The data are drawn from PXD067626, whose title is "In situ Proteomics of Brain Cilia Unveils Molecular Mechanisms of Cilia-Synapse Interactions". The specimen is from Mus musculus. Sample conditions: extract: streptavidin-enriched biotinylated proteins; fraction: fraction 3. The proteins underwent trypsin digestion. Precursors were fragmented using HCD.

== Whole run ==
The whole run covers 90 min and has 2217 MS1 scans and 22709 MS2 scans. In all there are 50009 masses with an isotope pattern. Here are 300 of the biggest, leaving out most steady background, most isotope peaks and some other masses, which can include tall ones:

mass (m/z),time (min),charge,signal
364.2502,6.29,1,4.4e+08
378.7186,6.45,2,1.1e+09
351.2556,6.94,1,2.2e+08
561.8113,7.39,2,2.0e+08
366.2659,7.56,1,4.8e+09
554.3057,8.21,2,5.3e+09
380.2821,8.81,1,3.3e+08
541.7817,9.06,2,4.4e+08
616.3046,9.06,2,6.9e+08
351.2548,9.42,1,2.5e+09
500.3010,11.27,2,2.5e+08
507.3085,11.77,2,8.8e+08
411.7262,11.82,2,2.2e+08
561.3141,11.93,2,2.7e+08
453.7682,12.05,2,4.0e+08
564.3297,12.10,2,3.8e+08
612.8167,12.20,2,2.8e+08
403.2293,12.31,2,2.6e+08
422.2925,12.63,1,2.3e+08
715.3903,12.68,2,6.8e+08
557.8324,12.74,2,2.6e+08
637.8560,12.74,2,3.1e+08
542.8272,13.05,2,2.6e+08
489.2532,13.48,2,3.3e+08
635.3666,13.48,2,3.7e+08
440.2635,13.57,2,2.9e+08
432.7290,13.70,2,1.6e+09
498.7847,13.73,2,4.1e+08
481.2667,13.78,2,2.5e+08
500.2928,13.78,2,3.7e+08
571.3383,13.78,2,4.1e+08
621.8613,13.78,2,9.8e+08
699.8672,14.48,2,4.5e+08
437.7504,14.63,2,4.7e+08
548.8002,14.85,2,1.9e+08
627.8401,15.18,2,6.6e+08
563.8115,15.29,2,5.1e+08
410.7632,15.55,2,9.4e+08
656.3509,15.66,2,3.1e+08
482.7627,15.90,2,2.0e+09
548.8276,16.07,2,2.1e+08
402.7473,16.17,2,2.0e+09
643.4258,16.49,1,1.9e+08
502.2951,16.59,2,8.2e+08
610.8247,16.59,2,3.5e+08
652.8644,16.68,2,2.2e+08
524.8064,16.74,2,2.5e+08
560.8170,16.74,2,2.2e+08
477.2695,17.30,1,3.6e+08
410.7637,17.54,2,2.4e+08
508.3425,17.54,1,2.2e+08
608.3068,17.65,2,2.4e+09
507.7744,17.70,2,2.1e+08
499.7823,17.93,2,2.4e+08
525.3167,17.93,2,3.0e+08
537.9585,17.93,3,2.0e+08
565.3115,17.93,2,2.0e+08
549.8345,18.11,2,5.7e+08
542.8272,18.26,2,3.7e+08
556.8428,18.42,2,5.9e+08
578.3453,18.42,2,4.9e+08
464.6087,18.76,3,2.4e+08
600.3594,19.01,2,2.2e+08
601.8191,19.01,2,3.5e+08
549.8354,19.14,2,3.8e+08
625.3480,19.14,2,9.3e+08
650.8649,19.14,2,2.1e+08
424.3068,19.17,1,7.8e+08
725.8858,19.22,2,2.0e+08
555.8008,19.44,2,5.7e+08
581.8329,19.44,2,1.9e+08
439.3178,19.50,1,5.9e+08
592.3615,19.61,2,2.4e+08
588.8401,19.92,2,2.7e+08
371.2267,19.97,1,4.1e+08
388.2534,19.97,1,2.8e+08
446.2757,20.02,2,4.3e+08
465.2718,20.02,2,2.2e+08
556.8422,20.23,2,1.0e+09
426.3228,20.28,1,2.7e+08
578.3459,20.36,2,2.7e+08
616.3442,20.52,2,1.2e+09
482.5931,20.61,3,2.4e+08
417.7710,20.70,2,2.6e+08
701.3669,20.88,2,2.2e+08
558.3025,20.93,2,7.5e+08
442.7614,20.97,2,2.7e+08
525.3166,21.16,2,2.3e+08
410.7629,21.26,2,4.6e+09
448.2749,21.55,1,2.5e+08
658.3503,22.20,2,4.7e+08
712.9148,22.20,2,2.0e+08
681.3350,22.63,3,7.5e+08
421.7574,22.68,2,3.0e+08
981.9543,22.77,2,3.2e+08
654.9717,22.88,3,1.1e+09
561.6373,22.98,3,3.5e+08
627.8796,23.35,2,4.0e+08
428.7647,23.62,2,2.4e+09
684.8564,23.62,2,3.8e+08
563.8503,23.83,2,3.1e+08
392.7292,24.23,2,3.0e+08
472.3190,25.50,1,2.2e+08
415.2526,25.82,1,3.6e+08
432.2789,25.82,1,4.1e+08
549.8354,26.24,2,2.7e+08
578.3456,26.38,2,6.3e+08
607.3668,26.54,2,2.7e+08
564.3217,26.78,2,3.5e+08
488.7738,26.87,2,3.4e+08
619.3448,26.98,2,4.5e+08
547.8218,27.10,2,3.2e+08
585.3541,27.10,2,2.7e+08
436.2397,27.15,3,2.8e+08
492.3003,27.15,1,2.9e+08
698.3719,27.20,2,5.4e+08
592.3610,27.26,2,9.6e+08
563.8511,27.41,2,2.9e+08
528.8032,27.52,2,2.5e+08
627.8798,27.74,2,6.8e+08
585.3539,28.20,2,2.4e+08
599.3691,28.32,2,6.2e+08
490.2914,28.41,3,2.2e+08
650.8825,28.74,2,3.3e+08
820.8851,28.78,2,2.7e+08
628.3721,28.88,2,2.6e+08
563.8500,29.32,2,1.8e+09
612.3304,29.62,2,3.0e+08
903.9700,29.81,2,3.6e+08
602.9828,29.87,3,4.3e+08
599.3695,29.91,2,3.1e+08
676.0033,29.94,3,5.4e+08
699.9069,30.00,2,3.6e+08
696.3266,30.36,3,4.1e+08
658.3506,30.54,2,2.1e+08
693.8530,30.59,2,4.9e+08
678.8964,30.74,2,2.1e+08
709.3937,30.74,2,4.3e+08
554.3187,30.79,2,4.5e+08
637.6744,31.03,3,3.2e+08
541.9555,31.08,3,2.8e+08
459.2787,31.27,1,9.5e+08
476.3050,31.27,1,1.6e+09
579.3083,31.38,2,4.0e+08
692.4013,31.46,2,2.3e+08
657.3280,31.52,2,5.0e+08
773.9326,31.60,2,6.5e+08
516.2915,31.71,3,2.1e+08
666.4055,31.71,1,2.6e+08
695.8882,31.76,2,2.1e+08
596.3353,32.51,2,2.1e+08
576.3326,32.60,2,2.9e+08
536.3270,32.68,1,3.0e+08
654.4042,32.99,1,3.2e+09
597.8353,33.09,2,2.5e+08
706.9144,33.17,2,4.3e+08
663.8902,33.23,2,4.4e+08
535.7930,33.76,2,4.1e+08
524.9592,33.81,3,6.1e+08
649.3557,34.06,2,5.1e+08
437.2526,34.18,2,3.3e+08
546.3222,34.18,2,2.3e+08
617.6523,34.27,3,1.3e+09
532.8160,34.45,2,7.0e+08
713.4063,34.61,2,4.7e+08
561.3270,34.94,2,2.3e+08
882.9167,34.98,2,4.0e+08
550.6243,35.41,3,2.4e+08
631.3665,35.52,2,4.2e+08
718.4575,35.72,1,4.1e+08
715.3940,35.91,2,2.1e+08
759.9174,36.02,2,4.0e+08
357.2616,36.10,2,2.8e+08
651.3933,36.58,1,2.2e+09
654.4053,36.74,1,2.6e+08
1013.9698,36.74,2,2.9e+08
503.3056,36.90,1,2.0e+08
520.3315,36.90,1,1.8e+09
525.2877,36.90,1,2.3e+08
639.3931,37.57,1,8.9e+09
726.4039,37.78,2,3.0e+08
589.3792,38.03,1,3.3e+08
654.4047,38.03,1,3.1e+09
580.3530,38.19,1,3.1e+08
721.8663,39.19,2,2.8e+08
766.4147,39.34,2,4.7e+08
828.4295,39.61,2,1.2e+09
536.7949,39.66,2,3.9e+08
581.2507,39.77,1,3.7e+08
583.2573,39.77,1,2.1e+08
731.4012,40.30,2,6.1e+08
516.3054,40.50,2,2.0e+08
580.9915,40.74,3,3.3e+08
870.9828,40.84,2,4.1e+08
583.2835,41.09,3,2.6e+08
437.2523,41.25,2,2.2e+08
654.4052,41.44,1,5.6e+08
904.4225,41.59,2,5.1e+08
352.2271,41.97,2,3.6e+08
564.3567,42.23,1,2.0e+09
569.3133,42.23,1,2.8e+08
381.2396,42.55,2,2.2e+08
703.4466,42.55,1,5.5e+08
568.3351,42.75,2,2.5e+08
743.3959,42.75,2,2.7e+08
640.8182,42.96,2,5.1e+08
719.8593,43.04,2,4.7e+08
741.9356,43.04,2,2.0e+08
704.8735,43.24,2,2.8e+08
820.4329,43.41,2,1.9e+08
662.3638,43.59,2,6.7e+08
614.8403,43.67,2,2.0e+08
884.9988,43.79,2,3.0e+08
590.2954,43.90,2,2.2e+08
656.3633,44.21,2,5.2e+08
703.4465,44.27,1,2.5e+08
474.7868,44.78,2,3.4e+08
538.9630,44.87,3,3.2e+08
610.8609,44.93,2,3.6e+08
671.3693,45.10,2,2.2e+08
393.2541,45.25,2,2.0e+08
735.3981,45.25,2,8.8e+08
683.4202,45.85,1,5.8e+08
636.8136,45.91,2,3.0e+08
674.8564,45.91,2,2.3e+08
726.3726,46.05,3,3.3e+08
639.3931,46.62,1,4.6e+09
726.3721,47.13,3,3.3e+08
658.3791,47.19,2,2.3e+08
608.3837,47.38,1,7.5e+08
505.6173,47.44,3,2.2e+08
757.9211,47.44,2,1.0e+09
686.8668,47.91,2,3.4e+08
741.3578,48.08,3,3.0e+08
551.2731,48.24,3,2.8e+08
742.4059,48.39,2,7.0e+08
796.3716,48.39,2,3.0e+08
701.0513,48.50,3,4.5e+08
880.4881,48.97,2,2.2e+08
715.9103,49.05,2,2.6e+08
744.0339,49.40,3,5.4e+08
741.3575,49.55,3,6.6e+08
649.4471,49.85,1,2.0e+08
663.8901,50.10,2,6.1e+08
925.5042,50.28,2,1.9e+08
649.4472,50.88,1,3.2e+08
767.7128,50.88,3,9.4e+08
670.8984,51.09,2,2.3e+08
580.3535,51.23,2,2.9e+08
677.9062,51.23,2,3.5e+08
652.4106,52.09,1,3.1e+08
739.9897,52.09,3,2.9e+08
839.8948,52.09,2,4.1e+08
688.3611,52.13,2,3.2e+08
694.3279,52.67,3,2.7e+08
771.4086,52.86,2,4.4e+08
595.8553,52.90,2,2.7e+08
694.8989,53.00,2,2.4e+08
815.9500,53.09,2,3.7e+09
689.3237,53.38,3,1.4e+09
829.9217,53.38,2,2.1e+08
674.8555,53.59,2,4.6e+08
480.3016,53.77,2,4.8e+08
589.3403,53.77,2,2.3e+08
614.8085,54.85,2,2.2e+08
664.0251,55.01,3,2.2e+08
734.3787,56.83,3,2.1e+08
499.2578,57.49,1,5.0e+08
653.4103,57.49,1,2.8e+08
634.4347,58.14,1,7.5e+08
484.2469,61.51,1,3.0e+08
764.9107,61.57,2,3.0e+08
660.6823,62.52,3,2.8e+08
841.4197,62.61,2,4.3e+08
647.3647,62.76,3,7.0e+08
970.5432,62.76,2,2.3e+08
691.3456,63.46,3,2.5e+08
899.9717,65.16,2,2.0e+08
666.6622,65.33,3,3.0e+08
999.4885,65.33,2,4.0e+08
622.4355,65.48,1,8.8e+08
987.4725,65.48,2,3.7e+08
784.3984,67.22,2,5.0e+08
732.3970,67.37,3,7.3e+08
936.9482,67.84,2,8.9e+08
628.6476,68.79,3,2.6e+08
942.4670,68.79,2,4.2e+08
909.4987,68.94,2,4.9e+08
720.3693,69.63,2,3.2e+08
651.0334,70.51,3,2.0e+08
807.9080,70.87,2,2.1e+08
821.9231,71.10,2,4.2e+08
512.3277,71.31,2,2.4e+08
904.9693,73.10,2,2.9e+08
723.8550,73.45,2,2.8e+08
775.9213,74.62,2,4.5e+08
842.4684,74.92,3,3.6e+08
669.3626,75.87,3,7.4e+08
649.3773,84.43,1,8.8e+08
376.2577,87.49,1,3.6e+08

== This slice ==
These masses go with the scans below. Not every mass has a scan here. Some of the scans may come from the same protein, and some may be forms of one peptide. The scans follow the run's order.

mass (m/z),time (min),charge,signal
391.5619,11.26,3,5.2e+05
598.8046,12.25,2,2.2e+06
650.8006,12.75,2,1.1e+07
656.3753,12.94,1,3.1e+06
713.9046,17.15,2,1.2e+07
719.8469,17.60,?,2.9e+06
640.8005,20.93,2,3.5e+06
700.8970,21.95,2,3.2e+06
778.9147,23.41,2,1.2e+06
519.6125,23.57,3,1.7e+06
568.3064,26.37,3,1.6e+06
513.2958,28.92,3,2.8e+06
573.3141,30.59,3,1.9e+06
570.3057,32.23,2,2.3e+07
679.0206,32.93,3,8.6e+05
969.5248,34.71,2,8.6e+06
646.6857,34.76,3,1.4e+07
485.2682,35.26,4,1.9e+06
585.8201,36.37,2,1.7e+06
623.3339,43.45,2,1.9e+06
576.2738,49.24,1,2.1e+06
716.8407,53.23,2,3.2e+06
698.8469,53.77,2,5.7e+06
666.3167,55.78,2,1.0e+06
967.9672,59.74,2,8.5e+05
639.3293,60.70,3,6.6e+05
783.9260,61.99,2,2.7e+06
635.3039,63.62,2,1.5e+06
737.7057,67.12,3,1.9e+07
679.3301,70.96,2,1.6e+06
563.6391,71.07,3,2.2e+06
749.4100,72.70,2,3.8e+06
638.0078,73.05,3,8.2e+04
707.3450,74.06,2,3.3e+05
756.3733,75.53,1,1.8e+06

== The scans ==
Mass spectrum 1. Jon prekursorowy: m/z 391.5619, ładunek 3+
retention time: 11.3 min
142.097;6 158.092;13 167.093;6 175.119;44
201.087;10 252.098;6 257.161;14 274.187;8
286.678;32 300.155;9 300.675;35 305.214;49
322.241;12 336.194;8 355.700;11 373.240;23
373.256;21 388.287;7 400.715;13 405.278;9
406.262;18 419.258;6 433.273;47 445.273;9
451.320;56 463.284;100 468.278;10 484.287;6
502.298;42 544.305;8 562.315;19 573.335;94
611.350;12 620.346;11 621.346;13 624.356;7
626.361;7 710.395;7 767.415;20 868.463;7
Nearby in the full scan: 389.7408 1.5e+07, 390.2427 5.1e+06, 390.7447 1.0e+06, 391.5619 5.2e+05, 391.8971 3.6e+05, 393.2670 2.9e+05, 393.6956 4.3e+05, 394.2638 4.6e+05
Assigned peaks:
y1 175.12
y2 274.19
y3 373.26
y4 502.30
y5 573.34
y6 710.40
y6^2 355.70
y7 767.42
b1 406.26
b2 463.28
b3^2 300.68
b4^2 336.19
b5^2 400.72
y1-NH3 158.09
y2-NH3 257.16
y4-H2O 484.29
b2-H2O 445.27
internal-AE 201.09
internal-AEV 300.16
tag ion 305.21
Peptide call: [+304.2071]-TGHAEVVR, probability 0.99
From: Mitochondrial peptide methionine sulfoxide reductase (Msra, Q9D6Y7)

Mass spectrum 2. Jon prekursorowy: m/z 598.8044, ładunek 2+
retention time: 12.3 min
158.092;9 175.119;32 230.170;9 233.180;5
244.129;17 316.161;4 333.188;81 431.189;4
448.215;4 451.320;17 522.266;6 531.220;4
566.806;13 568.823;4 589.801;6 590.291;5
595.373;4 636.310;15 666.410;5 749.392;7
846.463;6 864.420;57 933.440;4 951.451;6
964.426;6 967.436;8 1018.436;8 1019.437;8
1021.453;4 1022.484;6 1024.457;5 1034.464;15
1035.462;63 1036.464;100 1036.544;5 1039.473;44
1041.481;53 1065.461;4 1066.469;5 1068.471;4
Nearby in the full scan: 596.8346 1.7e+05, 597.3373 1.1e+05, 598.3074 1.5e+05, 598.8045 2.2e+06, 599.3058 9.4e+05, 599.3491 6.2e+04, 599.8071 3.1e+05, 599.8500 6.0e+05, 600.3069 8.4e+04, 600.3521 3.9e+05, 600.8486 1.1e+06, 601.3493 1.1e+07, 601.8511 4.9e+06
Assigned peaks:
y1 175.12
y3 333.19
y4 448.22
b2 522.27
b3 636.31
b4 749.39
b5 864.42
b6 951.45
b7 1022.48
y1-NH3 158.09
y3-NH3 316.16
y4-NH3 431.19
b6-H2O 933.44
parent-H2O^2 589.80
parent-NH3^2 590.29
Peptide call: [+304.2071]-GC[+57.0215]NLDSAR, probability 0.99
From: L-lactate dehydrogenase B chain (Ldhb, P16125) (or a close relative)

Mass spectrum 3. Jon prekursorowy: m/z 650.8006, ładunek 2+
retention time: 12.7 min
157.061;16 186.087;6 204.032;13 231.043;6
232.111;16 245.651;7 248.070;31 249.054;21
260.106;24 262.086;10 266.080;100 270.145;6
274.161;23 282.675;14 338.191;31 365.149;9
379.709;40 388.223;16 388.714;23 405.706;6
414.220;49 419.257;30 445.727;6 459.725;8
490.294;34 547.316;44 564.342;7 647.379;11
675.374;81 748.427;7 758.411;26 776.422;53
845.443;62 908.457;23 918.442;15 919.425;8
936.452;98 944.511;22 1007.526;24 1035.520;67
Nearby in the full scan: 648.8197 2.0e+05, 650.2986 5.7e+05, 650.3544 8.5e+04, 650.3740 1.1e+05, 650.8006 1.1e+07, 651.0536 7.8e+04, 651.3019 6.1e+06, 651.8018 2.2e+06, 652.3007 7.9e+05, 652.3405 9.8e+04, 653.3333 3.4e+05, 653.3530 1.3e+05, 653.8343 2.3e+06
Assigned peaks:
y2 266.08
y3 365.15
b1 419.26
b2 490.29
b3 547.32
b4 675.37
b5 776.42
b6 936.45
b7 1035.52
y2-H2O 248.07
b5-H2O 758.41
b6-H2O 918.44
b6-NH3 919.43
a4 647.38
a5 748.43
a6 908.46
a7 1007.53
internal-GQ 186.09
internal-C[+57.0215]V-CO 232.11
internal-C[+57.0215]V 260.11
internal-TC[+57.0215] 262.09
Peptide call: [+304.2071]-NAGQTC[+57.0215]VC[+57.0215]S, probability 0.99
From: Succinate-semialdehyde dehydrogenase, mitochondrial (Aldh5a1, Q8BWF0)

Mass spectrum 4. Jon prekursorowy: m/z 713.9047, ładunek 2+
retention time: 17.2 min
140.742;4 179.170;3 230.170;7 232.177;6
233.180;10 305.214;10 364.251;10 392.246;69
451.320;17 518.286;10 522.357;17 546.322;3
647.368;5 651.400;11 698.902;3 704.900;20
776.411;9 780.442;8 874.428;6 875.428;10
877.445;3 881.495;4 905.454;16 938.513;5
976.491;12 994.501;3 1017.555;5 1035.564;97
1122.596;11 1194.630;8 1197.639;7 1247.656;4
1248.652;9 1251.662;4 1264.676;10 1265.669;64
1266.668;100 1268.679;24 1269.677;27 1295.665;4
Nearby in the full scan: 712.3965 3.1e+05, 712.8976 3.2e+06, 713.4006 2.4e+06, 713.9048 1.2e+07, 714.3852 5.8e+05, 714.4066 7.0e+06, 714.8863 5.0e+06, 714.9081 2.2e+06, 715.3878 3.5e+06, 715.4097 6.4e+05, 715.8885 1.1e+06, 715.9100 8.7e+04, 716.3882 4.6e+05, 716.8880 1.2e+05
Assigned peaks:
y1 451.32
y2 522.36
y3 651.40
y4 780.44
y5 881.50
y6 938.51
y7 1035.56
y7^2 518.29
b1 392.25
b3 546.32
b4 647.37
b5 776.41
b6 905.45
b7 976.49
y7-H2O 1017.56
a1 364.25
parent-H2O^2 704.90
tag ion 305.21
Peptide call: [+304.2071]-SPGTEEAK[+304.2071], probability 0.99
From: [F-actin]-monooxygenase MICAL3 (Mical3, Q8CJ19) (or a close relative)

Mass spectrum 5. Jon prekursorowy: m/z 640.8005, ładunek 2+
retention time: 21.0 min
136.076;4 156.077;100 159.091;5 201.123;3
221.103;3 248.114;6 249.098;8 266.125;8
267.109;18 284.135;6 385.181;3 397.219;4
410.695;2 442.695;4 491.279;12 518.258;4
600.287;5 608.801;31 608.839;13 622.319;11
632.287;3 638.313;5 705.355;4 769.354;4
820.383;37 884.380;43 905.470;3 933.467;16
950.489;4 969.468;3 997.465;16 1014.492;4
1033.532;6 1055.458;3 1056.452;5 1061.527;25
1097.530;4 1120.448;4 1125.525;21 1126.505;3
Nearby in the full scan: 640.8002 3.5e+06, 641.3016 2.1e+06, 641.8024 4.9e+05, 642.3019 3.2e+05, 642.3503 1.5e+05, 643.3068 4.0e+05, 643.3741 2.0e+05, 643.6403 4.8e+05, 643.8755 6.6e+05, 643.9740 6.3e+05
Assigned peaks:
y1 156.08
y2 284.14
y3 397.22
b2 491.28
b3 622.32
b4 769.35
b5 884.38
b6 997.47
b7 1125.53
y2-H2O 266.13
y2-NH3 267.11
y4-NH3^2 248.11
b4-CH4SO 705.36
b5-CH4SO 820.38
b6-CH4SO 933.47
b7-CH4SO 1061.53
a6 969.47
a7 1097.53
parent-CH4SO^2 608.80
parent-NH3^2 632.29
Peptide call: [+304.2071]-GEMM[+15.9949]DLQH, probability 0.55; else [+304.2071]-GEM[+15.9949]MDLQH, probability 0.45
The doubt is over which residue is modified.
From: L-lactate dehydrogenase B chain (Ldhb, P16125) (or a close relative)

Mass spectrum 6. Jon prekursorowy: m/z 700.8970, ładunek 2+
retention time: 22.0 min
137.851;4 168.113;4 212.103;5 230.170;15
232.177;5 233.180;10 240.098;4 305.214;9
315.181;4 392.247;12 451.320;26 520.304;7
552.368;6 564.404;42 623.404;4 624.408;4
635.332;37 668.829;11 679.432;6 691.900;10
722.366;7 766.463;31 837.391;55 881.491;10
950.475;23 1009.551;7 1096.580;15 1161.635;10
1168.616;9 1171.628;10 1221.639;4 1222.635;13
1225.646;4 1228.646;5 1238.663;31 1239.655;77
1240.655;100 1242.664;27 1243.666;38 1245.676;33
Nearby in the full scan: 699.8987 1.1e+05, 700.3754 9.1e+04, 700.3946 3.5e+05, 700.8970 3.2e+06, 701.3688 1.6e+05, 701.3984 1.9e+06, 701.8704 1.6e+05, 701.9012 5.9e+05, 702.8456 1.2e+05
Assigned peaks:
y1 451.32
y2 564.40
y3 679.43
y4 766.46
y5 881.49
y6 1009.55
b1 392.25
b2 520.30
b3 635.33
b4 722.37
b5 837.39
b6 950.48
tag ion 305.21
Peptide call: [+304.2071]-SQDSDLK[+304.2071], probability 0.99
From: Calcium-dependent secretion activator 2 (Cadps2, Q8BYR5) (or a close relative)

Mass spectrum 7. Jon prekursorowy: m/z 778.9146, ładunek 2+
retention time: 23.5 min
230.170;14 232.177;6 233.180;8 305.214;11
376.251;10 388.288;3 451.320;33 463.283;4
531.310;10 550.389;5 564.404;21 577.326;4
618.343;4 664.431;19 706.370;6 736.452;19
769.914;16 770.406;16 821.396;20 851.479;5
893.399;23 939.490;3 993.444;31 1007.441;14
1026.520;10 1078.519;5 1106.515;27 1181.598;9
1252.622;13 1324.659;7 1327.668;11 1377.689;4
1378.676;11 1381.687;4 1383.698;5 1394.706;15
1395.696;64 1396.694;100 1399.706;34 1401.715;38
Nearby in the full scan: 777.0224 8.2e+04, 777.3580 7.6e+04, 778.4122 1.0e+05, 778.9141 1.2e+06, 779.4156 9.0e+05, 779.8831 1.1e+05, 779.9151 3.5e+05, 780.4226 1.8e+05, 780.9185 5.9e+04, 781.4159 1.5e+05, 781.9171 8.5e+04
Assigned peaks:
y1 451.32
y2 550.39
y3 664.43
y5 939.49
y6 1026.52
b2 531.31
b3 618.34
b5 893.40
b6 1007.44
b7 1106.52
a7 1078.52
parent-H2O^2 769.91
parent-NH3^2 770.41
tag ion 305.21
Peptide call: [+304.2071]-PESC[+57.0215]DNVK[+304.2071], probability 0.98
From: Kinesin-like protein KIF3A (Kif3a, P28741)

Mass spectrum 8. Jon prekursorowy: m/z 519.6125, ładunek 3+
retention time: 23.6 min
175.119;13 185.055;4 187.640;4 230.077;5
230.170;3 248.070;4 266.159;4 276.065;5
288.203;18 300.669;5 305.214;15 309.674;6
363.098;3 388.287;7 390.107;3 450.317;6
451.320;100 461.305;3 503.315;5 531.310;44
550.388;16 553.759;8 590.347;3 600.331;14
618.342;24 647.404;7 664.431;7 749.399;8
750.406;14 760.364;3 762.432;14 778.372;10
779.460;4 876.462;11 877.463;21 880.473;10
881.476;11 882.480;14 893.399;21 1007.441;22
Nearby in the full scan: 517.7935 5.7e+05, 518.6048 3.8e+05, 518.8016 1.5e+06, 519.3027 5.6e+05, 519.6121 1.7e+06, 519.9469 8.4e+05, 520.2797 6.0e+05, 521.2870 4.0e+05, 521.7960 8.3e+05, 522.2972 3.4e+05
Same neutral mass as scan 7, in a different charge state and at about the same time. Shared peaks include scan 7's b2, b3, b5, b6, y1, y2 and y3.
Assigned peaks:
y1 451.32
y2 550.39
y3 664.43
y4 779.46
b2 531.31
b3 618.34
b4 778.37
b5 893.40
b6 1007.44
y3-NH3 647.40
y4-NH3 762.43
b3-H2O 600.33
b4-H2O 760.36
a2 503.32
a3 590.35
internal-DN 230.08
internal-SC[+57.0215] 248.07
internal-C[+57.0215]D 276.07
internal-SC[+57.0215]D 363.10
internal-C[+57.0215]DN 390.11
tag ion 305.21
Peptide call: [+304.2071]-PESC[+57.0215]DNVK[+304.2071], probability 0.99
From: Kinesin-like protein KIF3A (Kif3a, P28741)

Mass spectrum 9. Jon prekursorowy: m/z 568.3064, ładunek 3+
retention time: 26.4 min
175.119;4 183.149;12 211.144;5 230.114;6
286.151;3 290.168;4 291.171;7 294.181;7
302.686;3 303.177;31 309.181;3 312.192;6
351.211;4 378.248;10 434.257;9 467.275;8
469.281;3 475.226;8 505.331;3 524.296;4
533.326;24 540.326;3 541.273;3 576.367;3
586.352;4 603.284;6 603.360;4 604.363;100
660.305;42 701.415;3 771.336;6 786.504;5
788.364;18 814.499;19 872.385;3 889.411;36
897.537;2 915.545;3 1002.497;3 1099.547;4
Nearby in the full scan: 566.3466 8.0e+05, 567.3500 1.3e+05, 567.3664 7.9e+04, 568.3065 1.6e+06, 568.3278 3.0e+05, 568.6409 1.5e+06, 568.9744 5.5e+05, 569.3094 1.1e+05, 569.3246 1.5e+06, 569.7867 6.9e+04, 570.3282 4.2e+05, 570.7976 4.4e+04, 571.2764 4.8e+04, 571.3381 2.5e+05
Assigned peaks:
y1 175.12
y2 303.18
y4 475.23
y5 603.28
y6 660.31
y7 788.36
y8 889.41
y9 1002.50
y10 1099.55
b1 434.26
b2 533.33
b3 604.36
b4 701.42
b5 814.50
b6 915.55
y2-NH3 286.15
y7-NH3 771.34
y8-NH3 872.39
y10-H2O^2 541.27
b3-H2O 586.35
b6-H2O 897.54
a2 505.33
a3 576.37
a5 786.50
internal-PI-CO 183.15
internal-PI 211.14
internal-TQ 230.11
internal-PIT-H2O 294.18
internal-PIT 312.19
Peptide call: [+304.2071]-EVAPITQGQGDQR, probability 0.99
From: Plexin-A1 (Plxna1, P70206)

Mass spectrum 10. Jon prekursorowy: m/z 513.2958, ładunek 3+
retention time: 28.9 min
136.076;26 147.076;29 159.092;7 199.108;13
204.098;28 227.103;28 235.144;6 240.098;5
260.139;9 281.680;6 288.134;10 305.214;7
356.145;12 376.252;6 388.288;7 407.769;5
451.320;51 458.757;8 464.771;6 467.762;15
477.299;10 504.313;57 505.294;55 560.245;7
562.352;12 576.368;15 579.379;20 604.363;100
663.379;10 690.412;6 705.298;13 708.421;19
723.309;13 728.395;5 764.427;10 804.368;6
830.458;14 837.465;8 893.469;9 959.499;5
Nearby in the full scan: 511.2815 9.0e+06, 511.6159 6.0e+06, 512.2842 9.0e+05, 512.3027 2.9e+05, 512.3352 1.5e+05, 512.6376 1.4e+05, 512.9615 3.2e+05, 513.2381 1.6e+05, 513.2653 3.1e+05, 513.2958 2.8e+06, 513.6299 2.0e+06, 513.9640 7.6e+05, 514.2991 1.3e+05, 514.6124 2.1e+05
Assigned peaks:
y1 451.32
y2 579.38
y3 708.42
y4 837.47
y5^2 467.76
b1 376.25
b2 505.29
b3 604.36
b5 830.46
b6 959.50
y2-NH3 562.35
y2-NH3^2 281.68
y3-H2O 690.41
y5-H2O^2 458.76
a2 477.30
a3 576.37
internal-PE-CO 199.11
internal-PE 227.10
internal-PEE 356.15
tag ion 305.21
Peptide call: [+304.2071]-AEVPEEQK[+304.2071], probability 0.99
From: [F-actin]-monooxygenase MICAL3 (Mical3, Q8CJ19)

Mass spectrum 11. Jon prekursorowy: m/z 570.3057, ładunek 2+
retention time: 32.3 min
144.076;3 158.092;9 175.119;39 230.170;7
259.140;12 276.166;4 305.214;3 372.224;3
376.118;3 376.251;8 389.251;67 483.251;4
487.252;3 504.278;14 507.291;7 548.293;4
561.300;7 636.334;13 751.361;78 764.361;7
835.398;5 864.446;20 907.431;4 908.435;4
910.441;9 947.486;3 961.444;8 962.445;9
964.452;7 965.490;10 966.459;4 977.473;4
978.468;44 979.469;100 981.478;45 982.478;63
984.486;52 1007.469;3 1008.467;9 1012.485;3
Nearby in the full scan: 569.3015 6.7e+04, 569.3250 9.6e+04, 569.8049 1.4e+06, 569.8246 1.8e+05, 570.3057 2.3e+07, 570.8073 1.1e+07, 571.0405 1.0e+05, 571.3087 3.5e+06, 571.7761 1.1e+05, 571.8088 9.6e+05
Assigned peaks:
y1 175.12
y2 276.17
y3 389.25
y4 504.28
y6 764.36
b1 376.25
b2 507.29
b3 636.33
b4 751.36
b5 864.45
b6 965.49
y1-NH3 158.09
y2-NH3 259.14
y3-NH3 372.22
y4-NH3 487.25
b6-H2O 947.49
parent-H2O^2 561.30
internal-MED 376.12
tag ion 305.21
Peptide call: [+304.2071]-AMEDLTR, probability 0.99
From: Eukaryotic translation initiation factor 3 subunit E (Eif3e, P60229)

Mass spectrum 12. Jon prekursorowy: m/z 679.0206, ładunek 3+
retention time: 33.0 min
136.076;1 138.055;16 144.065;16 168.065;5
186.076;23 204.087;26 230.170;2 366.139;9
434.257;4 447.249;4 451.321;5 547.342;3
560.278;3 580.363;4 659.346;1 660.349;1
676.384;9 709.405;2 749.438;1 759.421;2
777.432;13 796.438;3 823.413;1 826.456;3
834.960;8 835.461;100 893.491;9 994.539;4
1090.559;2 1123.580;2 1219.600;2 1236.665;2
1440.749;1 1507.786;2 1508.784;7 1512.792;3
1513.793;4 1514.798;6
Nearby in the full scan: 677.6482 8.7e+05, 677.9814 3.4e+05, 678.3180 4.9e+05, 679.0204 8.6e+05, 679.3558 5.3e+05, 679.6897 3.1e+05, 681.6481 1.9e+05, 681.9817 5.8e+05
Assigned peaks:
y1 451.32
y2 580.36
y3 709.41
y4 796.44
y5 893.49
y5^2 447.25
y6 994.54
y7 1123.58
y8 1236.67
b1 434.26
b2 547.34
b3 676.38
b4 777.43
b7 1090.56
b8 1219.60
b4-H2O 759.42
a4 749.44
ox HexNAc fragment 138.06
ox HexNAc fragment 144.07
ox HexNAc-2H2O 168.07
ox HexNAc-H2O 186.08
ox HexNAc 204.09
ox HexHexNAc 366.14
Y0^2 835.46
Peptide call: [+304.2071]-ELETPSEEK[+304.2071] with O-linked sugar of composition HexNAc1Hex1 (+365.132 Da); the site is not settled, probability 0.90
From: Brevican core protein (Bcan, Q61361)

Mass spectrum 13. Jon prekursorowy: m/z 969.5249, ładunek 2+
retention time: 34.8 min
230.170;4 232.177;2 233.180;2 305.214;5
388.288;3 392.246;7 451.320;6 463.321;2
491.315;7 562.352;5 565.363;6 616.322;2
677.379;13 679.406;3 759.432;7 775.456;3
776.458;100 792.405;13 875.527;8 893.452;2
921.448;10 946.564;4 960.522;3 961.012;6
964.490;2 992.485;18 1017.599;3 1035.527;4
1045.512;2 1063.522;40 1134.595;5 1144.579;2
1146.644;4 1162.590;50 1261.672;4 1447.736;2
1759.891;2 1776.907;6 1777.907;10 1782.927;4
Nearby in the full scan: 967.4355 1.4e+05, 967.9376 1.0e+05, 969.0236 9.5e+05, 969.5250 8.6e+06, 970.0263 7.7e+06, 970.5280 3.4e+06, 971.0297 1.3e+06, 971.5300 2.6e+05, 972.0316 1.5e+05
Assigned peaks:
y1 451.32
y2 565.36
y3 679.41
y4 776.46
y5 875.53
y6 946.56
y7 1017.60
y8 1146.64
y9 1261.67
y11 1447.74
b1 392.25
b2 491.32
b3 562.35
b4 677.38
b5 792.41
b6 921.45
b7 992.49
b8 1063.52
b9 1162.59
y4-NH3 759.43
b8-H2O 1045.51
b9-H2O 1144.58
a2 463.32
a6 893.45
a7 964.49
a8 1035.53
a9 1134.60
parent-H2O^2 960.52
parent-NH3^2 961.01
tag ion 305.21
Peptide call: [+304.2071]-SVADDEAAVPNNK[+304.2071], probability 0.99
From: L-lactate dehydrogenase B chain (Ldhb, P16125)

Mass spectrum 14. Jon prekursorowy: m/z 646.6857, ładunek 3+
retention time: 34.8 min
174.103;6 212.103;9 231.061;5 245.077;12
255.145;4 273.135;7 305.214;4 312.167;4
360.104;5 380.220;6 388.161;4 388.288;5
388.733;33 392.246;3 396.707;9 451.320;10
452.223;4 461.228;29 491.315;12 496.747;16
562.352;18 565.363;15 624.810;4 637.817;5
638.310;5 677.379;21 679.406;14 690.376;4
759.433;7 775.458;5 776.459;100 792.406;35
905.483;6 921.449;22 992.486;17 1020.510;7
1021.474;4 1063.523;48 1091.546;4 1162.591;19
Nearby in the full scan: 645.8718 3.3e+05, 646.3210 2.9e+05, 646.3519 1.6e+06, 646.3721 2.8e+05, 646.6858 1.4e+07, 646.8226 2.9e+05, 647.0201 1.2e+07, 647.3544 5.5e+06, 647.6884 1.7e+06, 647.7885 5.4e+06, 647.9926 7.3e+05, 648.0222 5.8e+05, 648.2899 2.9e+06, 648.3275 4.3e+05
The same neutral mass as scan 13, in a different charge state and at about the same time. Shared peaks include scan 13's b6, b7, b8, b9, y1, y2, y3 and y4.
Assigned peaks:
y1 451.32
y2 565.36
y3 679.41
y4 776.46
y4^2 388.73
b1 392.25
b2 491.32
b3 562.35
b4 677.38
b5 792.41
b6 921.45
b7 992.49
b8 1063.52
b9 1162.59
y4-NH3 759.43
y4-NH3^2 380.22
internal-PN 212.10
internal-DD 231.06
internal-DE 245.08
internal-DDE 360.10
tag ion 305.21
Peptide call: [+304.2071]-SVADDEAAVPNNK[+304.2071], probability 0.99
From: L-lactate dehydrogenase B chain (Ldhb, P16125)

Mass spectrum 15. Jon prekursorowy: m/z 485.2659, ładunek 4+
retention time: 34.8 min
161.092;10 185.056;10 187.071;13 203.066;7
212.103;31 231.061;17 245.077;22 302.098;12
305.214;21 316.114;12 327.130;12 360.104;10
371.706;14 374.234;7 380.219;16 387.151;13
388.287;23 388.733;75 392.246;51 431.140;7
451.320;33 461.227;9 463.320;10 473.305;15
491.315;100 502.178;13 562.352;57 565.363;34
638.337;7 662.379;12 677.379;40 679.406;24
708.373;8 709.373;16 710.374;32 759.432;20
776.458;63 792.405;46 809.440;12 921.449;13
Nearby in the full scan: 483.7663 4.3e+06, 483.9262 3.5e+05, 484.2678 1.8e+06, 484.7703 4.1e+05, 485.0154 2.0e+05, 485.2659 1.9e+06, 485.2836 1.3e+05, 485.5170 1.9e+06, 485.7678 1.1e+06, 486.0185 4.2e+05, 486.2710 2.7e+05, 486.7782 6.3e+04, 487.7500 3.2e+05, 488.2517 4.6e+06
Same neutral mass as scan 13, at another charge and at about the same time. Shared peaks include scan 13's b3, b4, b5, b6, y1, y2, y3 and y4.
Assigned peaks:
y1 451.32
y2 565.36
y3 679.41
y4 776.46
y4^2 388.73
b1 392.25
b2 491.32
b3 562.35
b4 677.38
b5 792.41
b6 921.45
y3-NH3 662.38
y4-NH3 759.43
y4-NH3^2 380.22
b2-H2O 473.31
a2 463.32
internal-AD 187.07
internal-DD-CO 203.07
internal-PN 212.10
internal-DD 231.06
internal-DE 245.08
internal-ADD 302.10
internal-DEA 316.11
internal-DDE 360.10
internal-DEAA 387.15
internal-ADDE 431.14
tag ion 305.21
Peptide call: [+304.2071]-SVADDEAAVPNNK[+304.2071], probability 0.99
From: L-lactate dehydrogenase B chain (Ldhb, P16125)

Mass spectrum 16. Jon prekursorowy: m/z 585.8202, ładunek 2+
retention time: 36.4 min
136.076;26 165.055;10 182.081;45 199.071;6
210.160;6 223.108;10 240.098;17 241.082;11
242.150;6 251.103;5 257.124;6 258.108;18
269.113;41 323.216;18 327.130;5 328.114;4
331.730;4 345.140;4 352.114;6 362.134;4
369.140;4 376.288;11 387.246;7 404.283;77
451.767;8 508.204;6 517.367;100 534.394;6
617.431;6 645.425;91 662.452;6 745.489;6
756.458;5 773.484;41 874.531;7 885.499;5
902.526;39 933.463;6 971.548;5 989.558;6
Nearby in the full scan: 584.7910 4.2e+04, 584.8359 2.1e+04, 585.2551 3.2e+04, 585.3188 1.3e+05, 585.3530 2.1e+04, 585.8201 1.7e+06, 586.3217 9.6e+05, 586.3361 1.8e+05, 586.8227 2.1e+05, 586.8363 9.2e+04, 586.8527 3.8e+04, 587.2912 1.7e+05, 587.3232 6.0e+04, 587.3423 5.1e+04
Assigned peaks:
y1 182.08
y2 269.11
b1 404.28
b2 517.37
b3 645.43
b4 773.48
b5 902.53
b6 989.56
y2-H2O 251.10
y4-H2O 508.20
b4-NH3 756.46
b5-NH3 885.50
b6-H2O 971.55
a1 376.29
a3 617.43
a4 745.49
a5 874.53
internal-QE-H2O 240.10
internal-IQ 242.15
internal-QQ 257.12
internal-QE 258.11
internal-QES-H2O 327.13
internal-QES 345.14
Y immonium 136.08
Peptide call: [+304.2071]-VIQQESY, probability 0.99
From: Eukaryotic translation initiation factor 3 subunit E (Eif3e, P60229)

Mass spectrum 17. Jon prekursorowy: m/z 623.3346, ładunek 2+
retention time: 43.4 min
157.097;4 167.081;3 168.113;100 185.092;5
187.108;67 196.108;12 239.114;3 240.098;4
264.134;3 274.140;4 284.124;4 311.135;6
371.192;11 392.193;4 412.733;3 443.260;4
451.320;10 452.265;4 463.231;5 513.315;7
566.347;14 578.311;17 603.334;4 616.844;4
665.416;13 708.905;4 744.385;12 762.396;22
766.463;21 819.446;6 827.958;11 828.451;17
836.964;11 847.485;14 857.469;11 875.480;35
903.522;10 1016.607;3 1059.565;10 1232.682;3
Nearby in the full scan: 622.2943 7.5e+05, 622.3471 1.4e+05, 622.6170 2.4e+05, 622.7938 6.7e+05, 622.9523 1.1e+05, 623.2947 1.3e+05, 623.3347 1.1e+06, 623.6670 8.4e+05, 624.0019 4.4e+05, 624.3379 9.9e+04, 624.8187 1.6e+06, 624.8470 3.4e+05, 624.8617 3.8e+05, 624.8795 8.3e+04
Assigned peaks:
y2 187.11
y3 274.14
y4 371.19
b3 578.31
b5 762.40
b6 875.48
b8 1059.57
b5-H2O 744.39
b6-H2O 857.47
a6 847.49
Peptide call: [+304.2071]-GSEPSLPSPA, probability 0.99
From: [F-actin]-monooxygenase MICAL3 (Mical3, Q8CJ19)

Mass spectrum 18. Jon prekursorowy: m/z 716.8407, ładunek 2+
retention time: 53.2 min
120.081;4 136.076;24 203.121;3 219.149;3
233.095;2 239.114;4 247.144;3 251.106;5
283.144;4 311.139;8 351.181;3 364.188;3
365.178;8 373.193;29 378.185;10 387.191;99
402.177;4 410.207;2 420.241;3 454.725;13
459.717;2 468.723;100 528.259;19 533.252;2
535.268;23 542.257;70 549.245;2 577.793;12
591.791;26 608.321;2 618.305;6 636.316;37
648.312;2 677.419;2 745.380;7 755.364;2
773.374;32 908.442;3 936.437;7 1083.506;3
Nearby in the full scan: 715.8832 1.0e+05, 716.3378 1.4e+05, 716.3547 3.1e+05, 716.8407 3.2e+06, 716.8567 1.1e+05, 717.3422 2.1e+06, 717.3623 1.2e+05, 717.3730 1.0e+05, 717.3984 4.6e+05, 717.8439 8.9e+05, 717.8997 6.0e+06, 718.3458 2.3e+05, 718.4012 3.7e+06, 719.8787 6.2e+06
Assigned peaks:
y2 251.11
b1 420.24
b2 535.27
b3 636.32
b4 773.37
b4^2 387.19
b5 936.44
b5^2 468.72
b6 1083.51
b6^2 542.26
b7^2 591.79
y2-H2O 233.10
b3-H2O 618.31
b4-H2O 755.36
b4-H2O^2 378.19
b5-H2O^2 459.72
b6-H2O^2 533.25
b8-H2O^2 648.31
a3 608.32
a4 745.38
a5 908.44
internal-FV-CO 219.15
internal-TH 239.11
internal-FV 247.14
internal-YF-CO 283.14
internal-YF 311.14
internal-THY 402.18
internal-YFV 410.21
internal-THYF 549.25
F immonium 120.08
Y immonium 136.08
Peptide call: [+304.2071]-DDTHYFVMT, probability 0.99
From: [F-actin]-monooxygenase MICAL3 (Mical3, Q8CJ19)

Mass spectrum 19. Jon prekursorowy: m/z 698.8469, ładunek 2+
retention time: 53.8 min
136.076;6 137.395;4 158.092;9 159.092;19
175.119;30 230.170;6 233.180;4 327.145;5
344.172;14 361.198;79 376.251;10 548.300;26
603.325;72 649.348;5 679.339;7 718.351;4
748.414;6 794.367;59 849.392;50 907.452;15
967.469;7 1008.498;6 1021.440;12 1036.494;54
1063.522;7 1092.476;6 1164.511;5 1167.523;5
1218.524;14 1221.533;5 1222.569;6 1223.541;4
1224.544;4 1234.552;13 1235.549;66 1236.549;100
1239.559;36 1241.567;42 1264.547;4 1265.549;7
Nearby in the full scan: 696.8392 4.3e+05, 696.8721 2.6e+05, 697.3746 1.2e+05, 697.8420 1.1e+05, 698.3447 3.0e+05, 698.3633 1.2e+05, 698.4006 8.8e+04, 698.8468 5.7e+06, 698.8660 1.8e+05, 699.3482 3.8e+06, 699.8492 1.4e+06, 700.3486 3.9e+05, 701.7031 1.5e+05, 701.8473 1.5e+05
Assigned peaks:
y1 175.12
y2 361.20
y4 603.33
y5 718.35
y6 849.39
y8 1021.44
b1 376.25
b3 548.30
b4 679.34
b5 794.37
b6 907.45
b7 1036.49
b8 1222.57
y1-NH3 158.09
y2-NH3 344.17
a7 1008.50
W immonium 159.09
Peptide call: [+304.2071]-AGDMDLEWR, probability 0.99
From: Plexin-A1 (Plxna1, P70206)

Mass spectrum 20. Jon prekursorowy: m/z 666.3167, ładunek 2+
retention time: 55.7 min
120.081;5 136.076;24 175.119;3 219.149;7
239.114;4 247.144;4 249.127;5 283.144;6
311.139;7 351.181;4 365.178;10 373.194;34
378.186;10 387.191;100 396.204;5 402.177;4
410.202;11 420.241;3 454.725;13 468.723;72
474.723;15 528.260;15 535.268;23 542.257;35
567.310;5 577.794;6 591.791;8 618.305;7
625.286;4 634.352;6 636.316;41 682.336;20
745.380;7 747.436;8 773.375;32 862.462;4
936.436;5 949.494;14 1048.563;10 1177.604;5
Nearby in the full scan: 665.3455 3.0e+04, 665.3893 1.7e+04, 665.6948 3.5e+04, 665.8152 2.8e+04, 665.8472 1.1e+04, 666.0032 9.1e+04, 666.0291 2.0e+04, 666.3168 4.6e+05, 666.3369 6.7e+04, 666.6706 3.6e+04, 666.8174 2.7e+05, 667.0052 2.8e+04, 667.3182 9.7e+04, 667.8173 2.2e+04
Compared with scan 18, the neutral mass is about 101.05 Da lighter. The peaks in common include that scan's b2, b3, b4, b4^2, b5, b5^2, b6^2 and b7^2.
Assigned peaks:
y2 249.13
b1 420.24
b2 535.27
b3 636.32
b4 773.38
b4^2 387.19
b5 936.44
b5^2 468.72
b6^2 542.26
b7^2 591.79
b3-H2O 618.31
b4-H2O^2 378.19
a4 745.38
internal-FV-CO 219.15
internal-TH 239.11
internal-FV 247.14
internal-YF-CO 283.14
internal-YF 311.14
internal-THY 402.18
F immonium 120.08
Y immonium 136.08
Peptide call: [+304.2071]-DDTHYFVM, probability 0.99
From: [F-actin]-monooxygenase MICAL3 (Mical3, Q8CJ19)

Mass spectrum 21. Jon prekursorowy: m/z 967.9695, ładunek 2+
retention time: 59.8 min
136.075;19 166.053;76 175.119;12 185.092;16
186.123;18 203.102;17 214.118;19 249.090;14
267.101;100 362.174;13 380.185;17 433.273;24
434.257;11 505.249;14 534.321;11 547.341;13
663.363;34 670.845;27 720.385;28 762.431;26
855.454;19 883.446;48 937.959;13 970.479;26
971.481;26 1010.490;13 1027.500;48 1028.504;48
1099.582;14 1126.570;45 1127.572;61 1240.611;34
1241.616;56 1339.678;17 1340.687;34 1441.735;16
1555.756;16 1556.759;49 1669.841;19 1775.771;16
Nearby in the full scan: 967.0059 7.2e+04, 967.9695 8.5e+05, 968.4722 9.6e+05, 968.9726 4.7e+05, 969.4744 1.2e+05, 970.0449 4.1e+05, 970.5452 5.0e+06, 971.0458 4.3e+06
Assigned peaks:
y1 166.05
y2 267.10
y3 380.19
b1 433.27
b2 534.32
b3 663.36
b4 720.39
b5 883.45
b6 970.48
b7 1027.50
b8 1126.57
b9 1240.61
b10 1339.68
b12 1555.76
y2-CH4SO 203.10
y2-H2O 249.09
y3-H2O 362.17
a5 855.45
internal-VN-CO 186.12
internal-VN 214.12
Y immonium 136.08
b6 13C 971.48
b7 13C 1028.50
b8 13C 1127.57
Peptide call: [+304.2071]-QTEGYSGVNVTDLTM[+15.9949], probability 0.99
From: [F-actin]-monooxygenase MICAL3 (Mical3, Q8CJ19)

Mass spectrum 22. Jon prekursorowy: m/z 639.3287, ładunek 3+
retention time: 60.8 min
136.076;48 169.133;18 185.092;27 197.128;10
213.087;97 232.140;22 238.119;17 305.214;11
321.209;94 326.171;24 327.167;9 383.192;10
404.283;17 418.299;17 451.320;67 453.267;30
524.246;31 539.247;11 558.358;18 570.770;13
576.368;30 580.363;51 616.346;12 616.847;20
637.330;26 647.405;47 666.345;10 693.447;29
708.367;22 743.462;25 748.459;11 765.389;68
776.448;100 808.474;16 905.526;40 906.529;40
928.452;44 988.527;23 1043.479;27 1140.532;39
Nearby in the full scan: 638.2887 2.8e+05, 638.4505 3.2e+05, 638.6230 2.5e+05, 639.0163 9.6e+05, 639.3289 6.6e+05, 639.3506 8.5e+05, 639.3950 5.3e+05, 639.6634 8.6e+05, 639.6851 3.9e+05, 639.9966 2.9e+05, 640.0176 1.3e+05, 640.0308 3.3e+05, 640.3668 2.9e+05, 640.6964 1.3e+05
Assigned peaks:
y2 232.14
y4 524.25
y5 637.33
y6 708.37
y7 765.39
y8 928.45
y9 1043.48
y10 1140.53
y10^2 570.77
b1 418.30
b3 576.37
b4 647.41
b5 776.45
b7 988.53
b3-H2O 558.36
internal-PD-CO 185.09
internal-PD 213.09
Y immonium 136.08
tag ion 305.21
Peptide call: [+304.2071]-IGTAEPDYGALYEGR, probability 0.99
From: 1-phosphatidylinositol 4,5-bisphosphate phosphodiesterase gamma-1 (Plcg1, Q62077)

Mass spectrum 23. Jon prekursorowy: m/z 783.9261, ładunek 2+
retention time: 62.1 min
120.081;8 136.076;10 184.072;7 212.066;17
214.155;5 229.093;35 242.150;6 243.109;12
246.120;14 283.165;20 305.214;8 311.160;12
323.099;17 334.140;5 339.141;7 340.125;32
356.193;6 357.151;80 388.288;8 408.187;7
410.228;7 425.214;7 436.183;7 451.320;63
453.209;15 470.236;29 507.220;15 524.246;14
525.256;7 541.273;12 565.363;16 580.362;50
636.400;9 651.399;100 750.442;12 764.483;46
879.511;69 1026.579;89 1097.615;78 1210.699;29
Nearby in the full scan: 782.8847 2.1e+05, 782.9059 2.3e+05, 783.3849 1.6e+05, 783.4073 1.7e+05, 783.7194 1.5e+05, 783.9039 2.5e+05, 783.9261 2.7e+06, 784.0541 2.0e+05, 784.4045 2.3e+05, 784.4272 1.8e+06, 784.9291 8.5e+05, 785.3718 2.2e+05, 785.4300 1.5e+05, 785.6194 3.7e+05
Assigned peaks:
y1 451.32
y2 580.36
y3 651.40
y4 764.48
y5 879.51
y6 1026.58
y7 1097.62
y8 1210.70
b2 229.09
b3 357.15
b4 470.24
b5 541.27
b2-NH3 212.07
b3-H2O 339.14
b3-NH3 340.13
b4-NH3 453.21
b5-NH3 524.25
internal-QL-CO 214.16
internal-QL 242.15
internal-NQ 243.11
internal-AFD 334.14
internal-NQL 356.19
F immonium 120.08
tag ion 305.21
Peptide call: NNQLAFDIAEK[+304.2071], probability 0.99
From: [F-actin]-monooxygenase MICAL3 (Mical3, Q8CJ19)

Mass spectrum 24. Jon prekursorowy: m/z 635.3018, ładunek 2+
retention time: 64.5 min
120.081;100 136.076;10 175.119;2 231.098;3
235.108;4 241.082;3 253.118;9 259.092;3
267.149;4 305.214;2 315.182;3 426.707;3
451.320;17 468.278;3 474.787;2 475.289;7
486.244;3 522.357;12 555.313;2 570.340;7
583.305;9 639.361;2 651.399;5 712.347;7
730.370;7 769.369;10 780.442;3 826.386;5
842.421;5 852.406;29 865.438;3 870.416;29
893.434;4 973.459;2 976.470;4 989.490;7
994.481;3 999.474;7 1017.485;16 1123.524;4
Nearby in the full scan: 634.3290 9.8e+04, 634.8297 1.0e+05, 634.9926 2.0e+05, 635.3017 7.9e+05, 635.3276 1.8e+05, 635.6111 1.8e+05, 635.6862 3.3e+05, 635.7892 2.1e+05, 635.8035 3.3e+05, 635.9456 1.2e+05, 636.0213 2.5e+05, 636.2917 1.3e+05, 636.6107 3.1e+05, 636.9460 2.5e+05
Assigned peaks:
y2 253.12
b1 468.28
b2 583.31
b3 712.35
b4 769.37
b5 870.42
b6 1017.49
y2-H2O 235.11
b5-H2O 852.41
b6-H2O 999.47
a2 555.31
a5 842.42
a6 989.49
F immonium 120.08
Y immonium 136.08
tag ion 305.21
Peptide call: [+304.2071]-YDEGTFFS, probability 0.99
From: Calcium-dependent secretion activator 2 (Cadps2, Q8BYR5)

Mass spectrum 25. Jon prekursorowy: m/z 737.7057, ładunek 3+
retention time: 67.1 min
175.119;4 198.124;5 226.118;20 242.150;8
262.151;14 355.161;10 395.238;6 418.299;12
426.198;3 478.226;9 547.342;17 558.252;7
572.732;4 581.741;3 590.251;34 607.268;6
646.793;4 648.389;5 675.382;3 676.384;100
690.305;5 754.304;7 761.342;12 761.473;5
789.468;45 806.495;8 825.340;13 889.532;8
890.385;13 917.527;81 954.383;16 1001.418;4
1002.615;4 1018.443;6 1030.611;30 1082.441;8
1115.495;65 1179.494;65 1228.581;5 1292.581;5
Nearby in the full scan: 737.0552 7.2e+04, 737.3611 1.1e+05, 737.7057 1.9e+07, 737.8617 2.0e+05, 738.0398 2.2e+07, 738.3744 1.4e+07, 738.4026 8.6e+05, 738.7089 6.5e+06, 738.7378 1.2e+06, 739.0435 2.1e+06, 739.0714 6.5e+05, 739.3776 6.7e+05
Assigned peaks:
y1 175.12
y2 262.15
y4 478.23
y5 607.27
y6 754.30
y7 825.34
y8 954.38
y9 1082.44
y10 1179.49
y10^2 590.25
y11 1292.58
y11^2 646.79
b1 418.30
b2 547.34
b3 676.38
b4 789.47
b5 917.53
b6 1030.61
y6-CH4SO 690.31
y7-CH4SO 761.34
y8-CH4SO 890.39
y9-CH4SO 1018.44
y10-CH4SO 1115.50
y10-CH4SO^2 558.25
y10-NH3^2 581.74
y11-CH4SO 1228.58
a3 648.39
a4 761.47
a5 889.53
a6 1002.62
internal-PQ-CO 198.12
internal-PQ 226.12
internal-LQ 242.15
internal-PQE 355.16
internal-PQEA 426.20
Peptide call: [+304.2071]-LEELQLPQEAM[+15.9949]ESESR at M+2, probability 0.99
From: Brevican core protein (Bcan, Q61361)

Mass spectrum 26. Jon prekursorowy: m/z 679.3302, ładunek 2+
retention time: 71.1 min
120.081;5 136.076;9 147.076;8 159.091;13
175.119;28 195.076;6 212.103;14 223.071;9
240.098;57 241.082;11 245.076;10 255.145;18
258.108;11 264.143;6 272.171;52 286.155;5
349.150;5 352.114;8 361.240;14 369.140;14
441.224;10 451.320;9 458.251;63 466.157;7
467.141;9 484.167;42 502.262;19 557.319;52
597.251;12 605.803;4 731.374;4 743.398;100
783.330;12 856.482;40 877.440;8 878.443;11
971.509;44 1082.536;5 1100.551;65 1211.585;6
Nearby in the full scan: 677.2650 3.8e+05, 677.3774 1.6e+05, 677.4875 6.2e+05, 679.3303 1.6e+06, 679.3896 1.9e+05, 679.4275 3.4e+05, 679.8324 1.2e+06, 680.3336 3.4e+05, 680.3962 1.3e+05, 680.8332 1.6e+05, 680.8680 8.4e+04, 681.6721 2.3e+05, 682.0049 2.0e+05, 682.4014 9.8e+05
Assigned peaks:
y1 175.12
y2 272.17
y3 458.25
y4 557.32
y5 743.40
y6 856.48
y7 971.51
y8 1100.55
b2 258.11
y2-NH3 255.15
y3-NH3 441.22
y8-H2O 1082.54
y9-NH3 1211.59
y9-H2O^2 605.80
b2-H2O 240.10
b2-NH3 241.08
b3-H2O 369.14
b4-H2O 484.17
b5-H2O 597.25
b6-H2O 783.33
internal-ED 245.08
internal-WV 286.16
W immonium 159.09
Peptide call: EQEDLWVWPR, probability 0.99
From: Brevican core protein (Bcan, Q61361)

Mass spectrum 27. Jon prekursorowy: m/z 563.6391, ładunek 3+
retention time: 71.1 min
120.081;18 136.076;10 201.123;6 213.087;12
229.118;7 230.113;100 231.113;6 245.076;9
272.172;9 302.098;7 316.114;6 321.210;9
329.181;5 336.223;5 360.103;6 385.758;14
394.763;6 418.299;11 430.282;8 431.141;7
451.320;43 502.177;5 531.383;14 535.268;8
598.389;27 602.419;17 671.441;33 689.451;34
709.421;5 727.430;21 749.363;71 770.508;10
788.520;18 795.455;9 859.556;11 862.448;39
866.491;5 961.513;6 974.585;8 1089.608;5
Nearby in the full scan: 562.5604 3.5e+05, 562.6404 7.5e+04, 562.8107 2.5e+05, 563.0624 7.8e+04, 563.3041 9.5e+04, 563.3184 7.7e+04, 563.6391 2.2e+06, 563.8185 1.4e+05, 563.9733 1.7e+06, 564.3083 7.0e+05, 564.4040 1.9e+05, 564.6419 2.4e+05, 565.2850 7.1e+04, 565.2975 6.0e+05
Assigned peaks:
y2 230.11
y3 329.18
b1 418.30
b2 531.38
b3 602.42
b4 689.45
b5 788.52
b6 859.56
b7 974.59
b8 1089.61
y2-NH3 213.09
b4-H2O 671.44
b5-H2O 770.51
internal-DE 245.08
internal-ADD 302.10
internal-DEA 316.11
internal-DDE 360.10
internal-ADDE 431.14
Peptide call: [+304.2071]-LIASVADDEAAVPN, probability 0.99
From: L-lactate dehydrogenase B chain (Ldhb, P16125)

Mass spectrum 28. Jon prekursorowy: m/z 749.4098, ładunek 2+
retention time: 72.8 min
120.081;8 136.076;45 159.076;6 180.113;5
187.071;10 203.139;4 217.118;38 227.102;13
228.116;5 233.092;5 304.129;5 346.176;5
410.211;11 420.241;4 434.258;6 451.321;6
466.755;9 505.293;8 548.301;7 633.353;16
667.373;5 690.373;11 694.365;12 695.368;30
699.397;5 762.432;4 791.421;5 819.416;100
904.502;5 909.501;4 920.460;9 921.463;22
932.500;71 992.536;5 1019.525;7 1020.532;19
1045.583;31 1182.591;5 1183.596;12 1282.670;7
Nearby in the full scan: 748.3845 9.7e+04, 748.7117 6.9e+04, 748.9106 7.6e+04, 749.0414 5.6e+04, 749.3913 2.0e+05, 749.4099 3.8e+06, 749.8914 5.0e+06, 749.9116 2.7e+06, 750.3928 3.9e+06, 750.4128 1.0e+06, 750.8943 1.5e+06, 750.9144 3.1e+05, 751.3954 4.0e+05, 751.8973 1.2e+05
Assigned peaks:
y2 203.14
b1 434.26
b2 505.29
b3 633.35
b4 690.37
b5 819.42
b6 932.50
b7 1045.58
a5 791.42
a6 904.50
internal-SA 159.08
internal-GE 187.07
Y immonium 136.08
Peptide call: [+304.2071]-EAQGEILYSAL, probability 0.99
From: Succinate-semialdehyde dehydrogenase, mitochondrial (Aldh5a1, Q8BWF0)

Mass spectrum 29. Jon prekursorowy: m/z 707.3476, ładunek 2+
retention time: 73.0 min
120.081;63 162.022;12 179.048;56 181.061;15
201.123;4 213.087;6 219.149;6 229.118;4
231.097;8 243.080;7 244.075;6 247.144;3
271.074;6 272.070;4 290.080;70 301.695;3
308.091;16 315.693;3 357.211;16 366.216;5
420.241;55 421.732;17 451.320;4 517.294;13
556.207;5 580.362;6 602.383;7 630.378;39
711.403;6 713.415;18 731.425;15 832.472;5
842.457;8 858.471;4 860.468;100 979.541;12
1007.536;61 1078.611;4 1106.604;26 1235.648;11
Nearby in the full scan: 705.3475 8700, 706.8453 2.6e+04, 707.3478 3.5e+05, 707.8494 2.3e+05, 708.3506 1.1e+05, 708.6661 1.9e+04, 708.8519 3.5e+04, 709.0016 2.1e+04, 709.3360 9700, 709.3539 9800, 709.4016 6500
Assigned peaks:
y1 179.05
y2 308.09
b1 420.24
b2 517.29
b3 630.38
b4 731.43
b5 860.47
b6 1007.54
b7 1106.60
b8 1235.65
y2-H2O 290.08
b4-H2O 713.42
b5-H2O 842.46
a3 602.38
a5 832.47
a6 979.54
a7 1078.61
internal-VE-CO 201.12
internal-TE-H2O 213.09
internal-FV-CO 219.15
internal-VE 229.12
internal-TE 231.10
internal-FV 247.14
F immonium 120.08
Peptide call: [+304.2071]-DPITEFVEC[+57.0215], probability 0.99
From: Eukaryotic translation initiation factor 3 subunit E (Eif3e, P60229)

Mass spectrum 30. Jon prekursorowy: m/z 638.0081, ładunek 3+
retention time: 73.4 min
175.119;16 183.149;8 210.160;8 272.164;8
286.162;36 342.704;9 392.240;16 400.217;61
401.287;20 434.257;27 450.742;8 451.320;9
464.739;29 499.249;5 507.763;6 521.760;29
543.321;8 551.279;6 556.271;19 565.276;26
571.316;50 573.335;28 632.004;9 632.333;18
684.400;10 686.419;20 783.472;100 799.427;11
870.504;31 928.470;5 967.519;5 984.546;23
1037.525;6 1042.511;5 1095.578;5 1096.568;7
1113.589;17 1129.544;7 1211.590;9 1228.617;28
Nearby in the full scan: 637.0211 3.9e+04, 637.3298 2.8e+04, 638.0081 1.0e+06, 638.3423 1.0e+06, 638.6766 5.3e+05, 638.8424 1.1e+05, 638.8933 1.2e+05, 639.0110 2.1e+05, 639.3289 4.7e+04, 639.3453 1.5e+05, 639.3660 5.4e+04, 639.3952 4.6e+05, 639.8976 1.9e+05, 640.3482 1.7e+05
Assigned peaks:
y1 175.12
y3 401.29
y5 573.34
y6 686.42
y7 783.47
y7^2 392.24
y8 870.50
y9 984.55
y10 1113.59
y11 1228.62
b1 434.26
b2 571.32
b2^2 286.16
b3 684.40
b3^2 342.70
b4 799.43
b4^2 400.22
b5 928.47
b5^2 464.74
b6 1042.51
b6^2 521.76
b7 1129.54
b7^2 565.28
y9-NH3 967.52
y10-H2O 1095.58
y10-NH3 1096.57
y11-NH3 1211.59
b7-H2O^2 556.27
a2 543.32
parent-H2O^3 632.00
parent-NH3^3 632.33
Peptide call: [+304.2071]-EHLDENSPLGDLLR, probability 0.99
From: 1-phosphatidylinositol 4,5-bisphosphate phosphodiesterase gamma-1 (Plcg1, Q62077)

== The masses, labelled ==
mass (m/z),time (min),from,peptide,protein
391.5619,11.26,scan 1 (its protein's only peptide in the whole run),[+304.2071]-TGHAEVVR,Msra (rests on one peptide)
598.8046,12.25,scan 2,[+304.2071]-GC[+57.0215]NLDSAR,Ldhb (or a close relative)
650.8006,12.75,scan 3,[+304.2071]-NAGQTC[+57.0215]VC[+57.0215]S,Aldh5a1
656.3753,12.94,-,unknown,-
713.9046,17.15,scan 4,[+304.2071]-SPGTEEAK[+304.2071],Mical3 (or a close relative)
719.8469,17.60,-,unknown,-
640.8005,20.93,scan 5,[+304.2071]-GEMM[+15.9949]DLQH (site uncertain),Ldhb (or a close relative)
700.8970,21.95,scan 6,[+304.2071]-SQDSDLK[+304.2071],Cadps2 (or a close relative)
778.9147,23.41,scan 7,[+304.2071]-PESC[+57.0215]DNVK[+304.2071],Kif3a
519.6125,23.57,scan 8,[+304.2071]-PESC[+57.0215]DNVK[+304.2071],Kif3a
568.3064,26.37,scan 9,[+304.2071]-EVAPITQGQGDQR,Plxna1
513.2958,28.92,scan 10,[+304.2071]-AEVPEEQK[+304.2071],Mical3
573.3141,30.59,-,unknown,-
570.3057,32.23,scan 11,[+304.2071]-AMEDLTR,Eif3e
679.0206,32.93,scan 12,"[+304.2071]-ELETPSEEK[+304.2071] plus O-linked sugar of composition HexNAc1Hex1 (+365.132 Da), site not determined",Bcan
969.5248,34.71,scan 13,[+304.2071]-SVADDEAAVPNNK[+304.2071],Ldhb
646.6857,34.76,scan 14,[+304.2071]-SVADDEAAVPNNK[+304.2071],Ldhb
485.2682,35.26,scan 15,[+304.2071]-SVADDEAAVPNNK[+304.2071],Ldhb
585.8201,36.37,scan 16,[+304.2071]-VIQQESY,Eif3e
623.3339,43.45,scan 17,[+304.2071]-GSEPSLPSPA,Mical3
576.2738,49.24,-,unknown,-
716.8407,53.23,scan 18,[+304.2071]-DDTHYFVMT,Mical3
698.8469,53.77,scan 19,[+304.2071]-AGDMDLEWR,Plxna1
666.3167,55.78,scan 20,[+304.2071]-DDTHYFVM,Mical3
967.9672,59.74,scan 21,[+304.2071]-QTEGYSGVNVTDLTM[+15.9949],Mical3
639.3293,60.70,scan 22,[+304.2071]-IGTAEPDYGALYEGR,Plcg1
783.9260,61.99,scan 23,NNQLAFDIAEK[+304.2071],Mical3
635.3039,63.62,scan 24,[+304.2071]-YDEGTFFS,Cadps2
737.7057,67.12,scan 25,[+304.2071]-LEELQLPQEAM[+15.9949]ESESR at M+2,Bcan
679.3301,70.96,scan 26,EQEDLWVWPR,Bcan
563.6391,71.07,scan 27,[+304.2071]-LIASVADDEAAVPN,Ldhb
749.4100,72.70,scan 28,[+304.2071]-EAQGEILYSAL,Aldh5a1
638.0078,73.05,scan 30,[+304.2071]-EHLDENSPLGDLLR,Plcg1
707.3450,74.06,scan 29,[+304.2071]-DPITEFVEC[+57.0215],Eif3e
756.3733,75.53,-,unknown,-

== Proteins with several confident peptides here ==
- Scans 2, 5, 13, 14, 15 and 27: 4 peptides of L-lactate dehydrogenase B chain (Ldhb, P16125). These scans cover residues 8-23, 61-68 and 163-170 of its 334 residues. 2 of the peptides could also come from a close relative.
- Scans 3 and 28: 2 peptides of Succinate-semialdehyde dehydrogenase, mitochondrial (Aldh5a1, Q8BWF0). These scans cover residues 140-150 and 323-331 of its 523 residues.
- Scans 4, 10, 17, 18, 20, 21 and 23: 7 peptides of [F-actin]-monooxygenase MICAL3 (Mical3, Q8CJ19). These scans cover residues 294-302, 531-545, 578-588, 1171-1178, 1205-1212 and 1346-1355 of its 1993 residues. 1 of the peptides could also come from a close relative.
- Scans 6 and 24: 2 peptides of Calcium-dependent secretion activator 2 (Cadps2, Q8BYR5). These scans cover residues 473-479 and 1145-1152 of its 1297 residues. 1 of the peptides could also come from a close relative.
- Scans 9 and 19: 2 peptides of Plexin-A1 (Plxna1, P70206). These scans cover residues 622-634 and 1549-1557 of its 1894 residues.
- Scans 11, 16 and 29: 3 peptides of Eukaryotic translation initiation factor 3 subunit E (Eif3e, P60229). These scans cover residues 185-191, 280-286 and 290-298 of its 445 residues.
- Scans 12, 25 and 26: 3 peptides of Brevican core protein (Bcan, Q61361). These scans cover residues 382-397, 465-474 and 582-590 of its 883 residues.
- Scans 22 and 30: 2 peptides of 1-phosphatidylinositol 4,5-bisphosphate phosphodiesterase gamma-1 (Plcg1, Q62077). These scans cover residues 764-778 and 860-873 of its 1302 residues.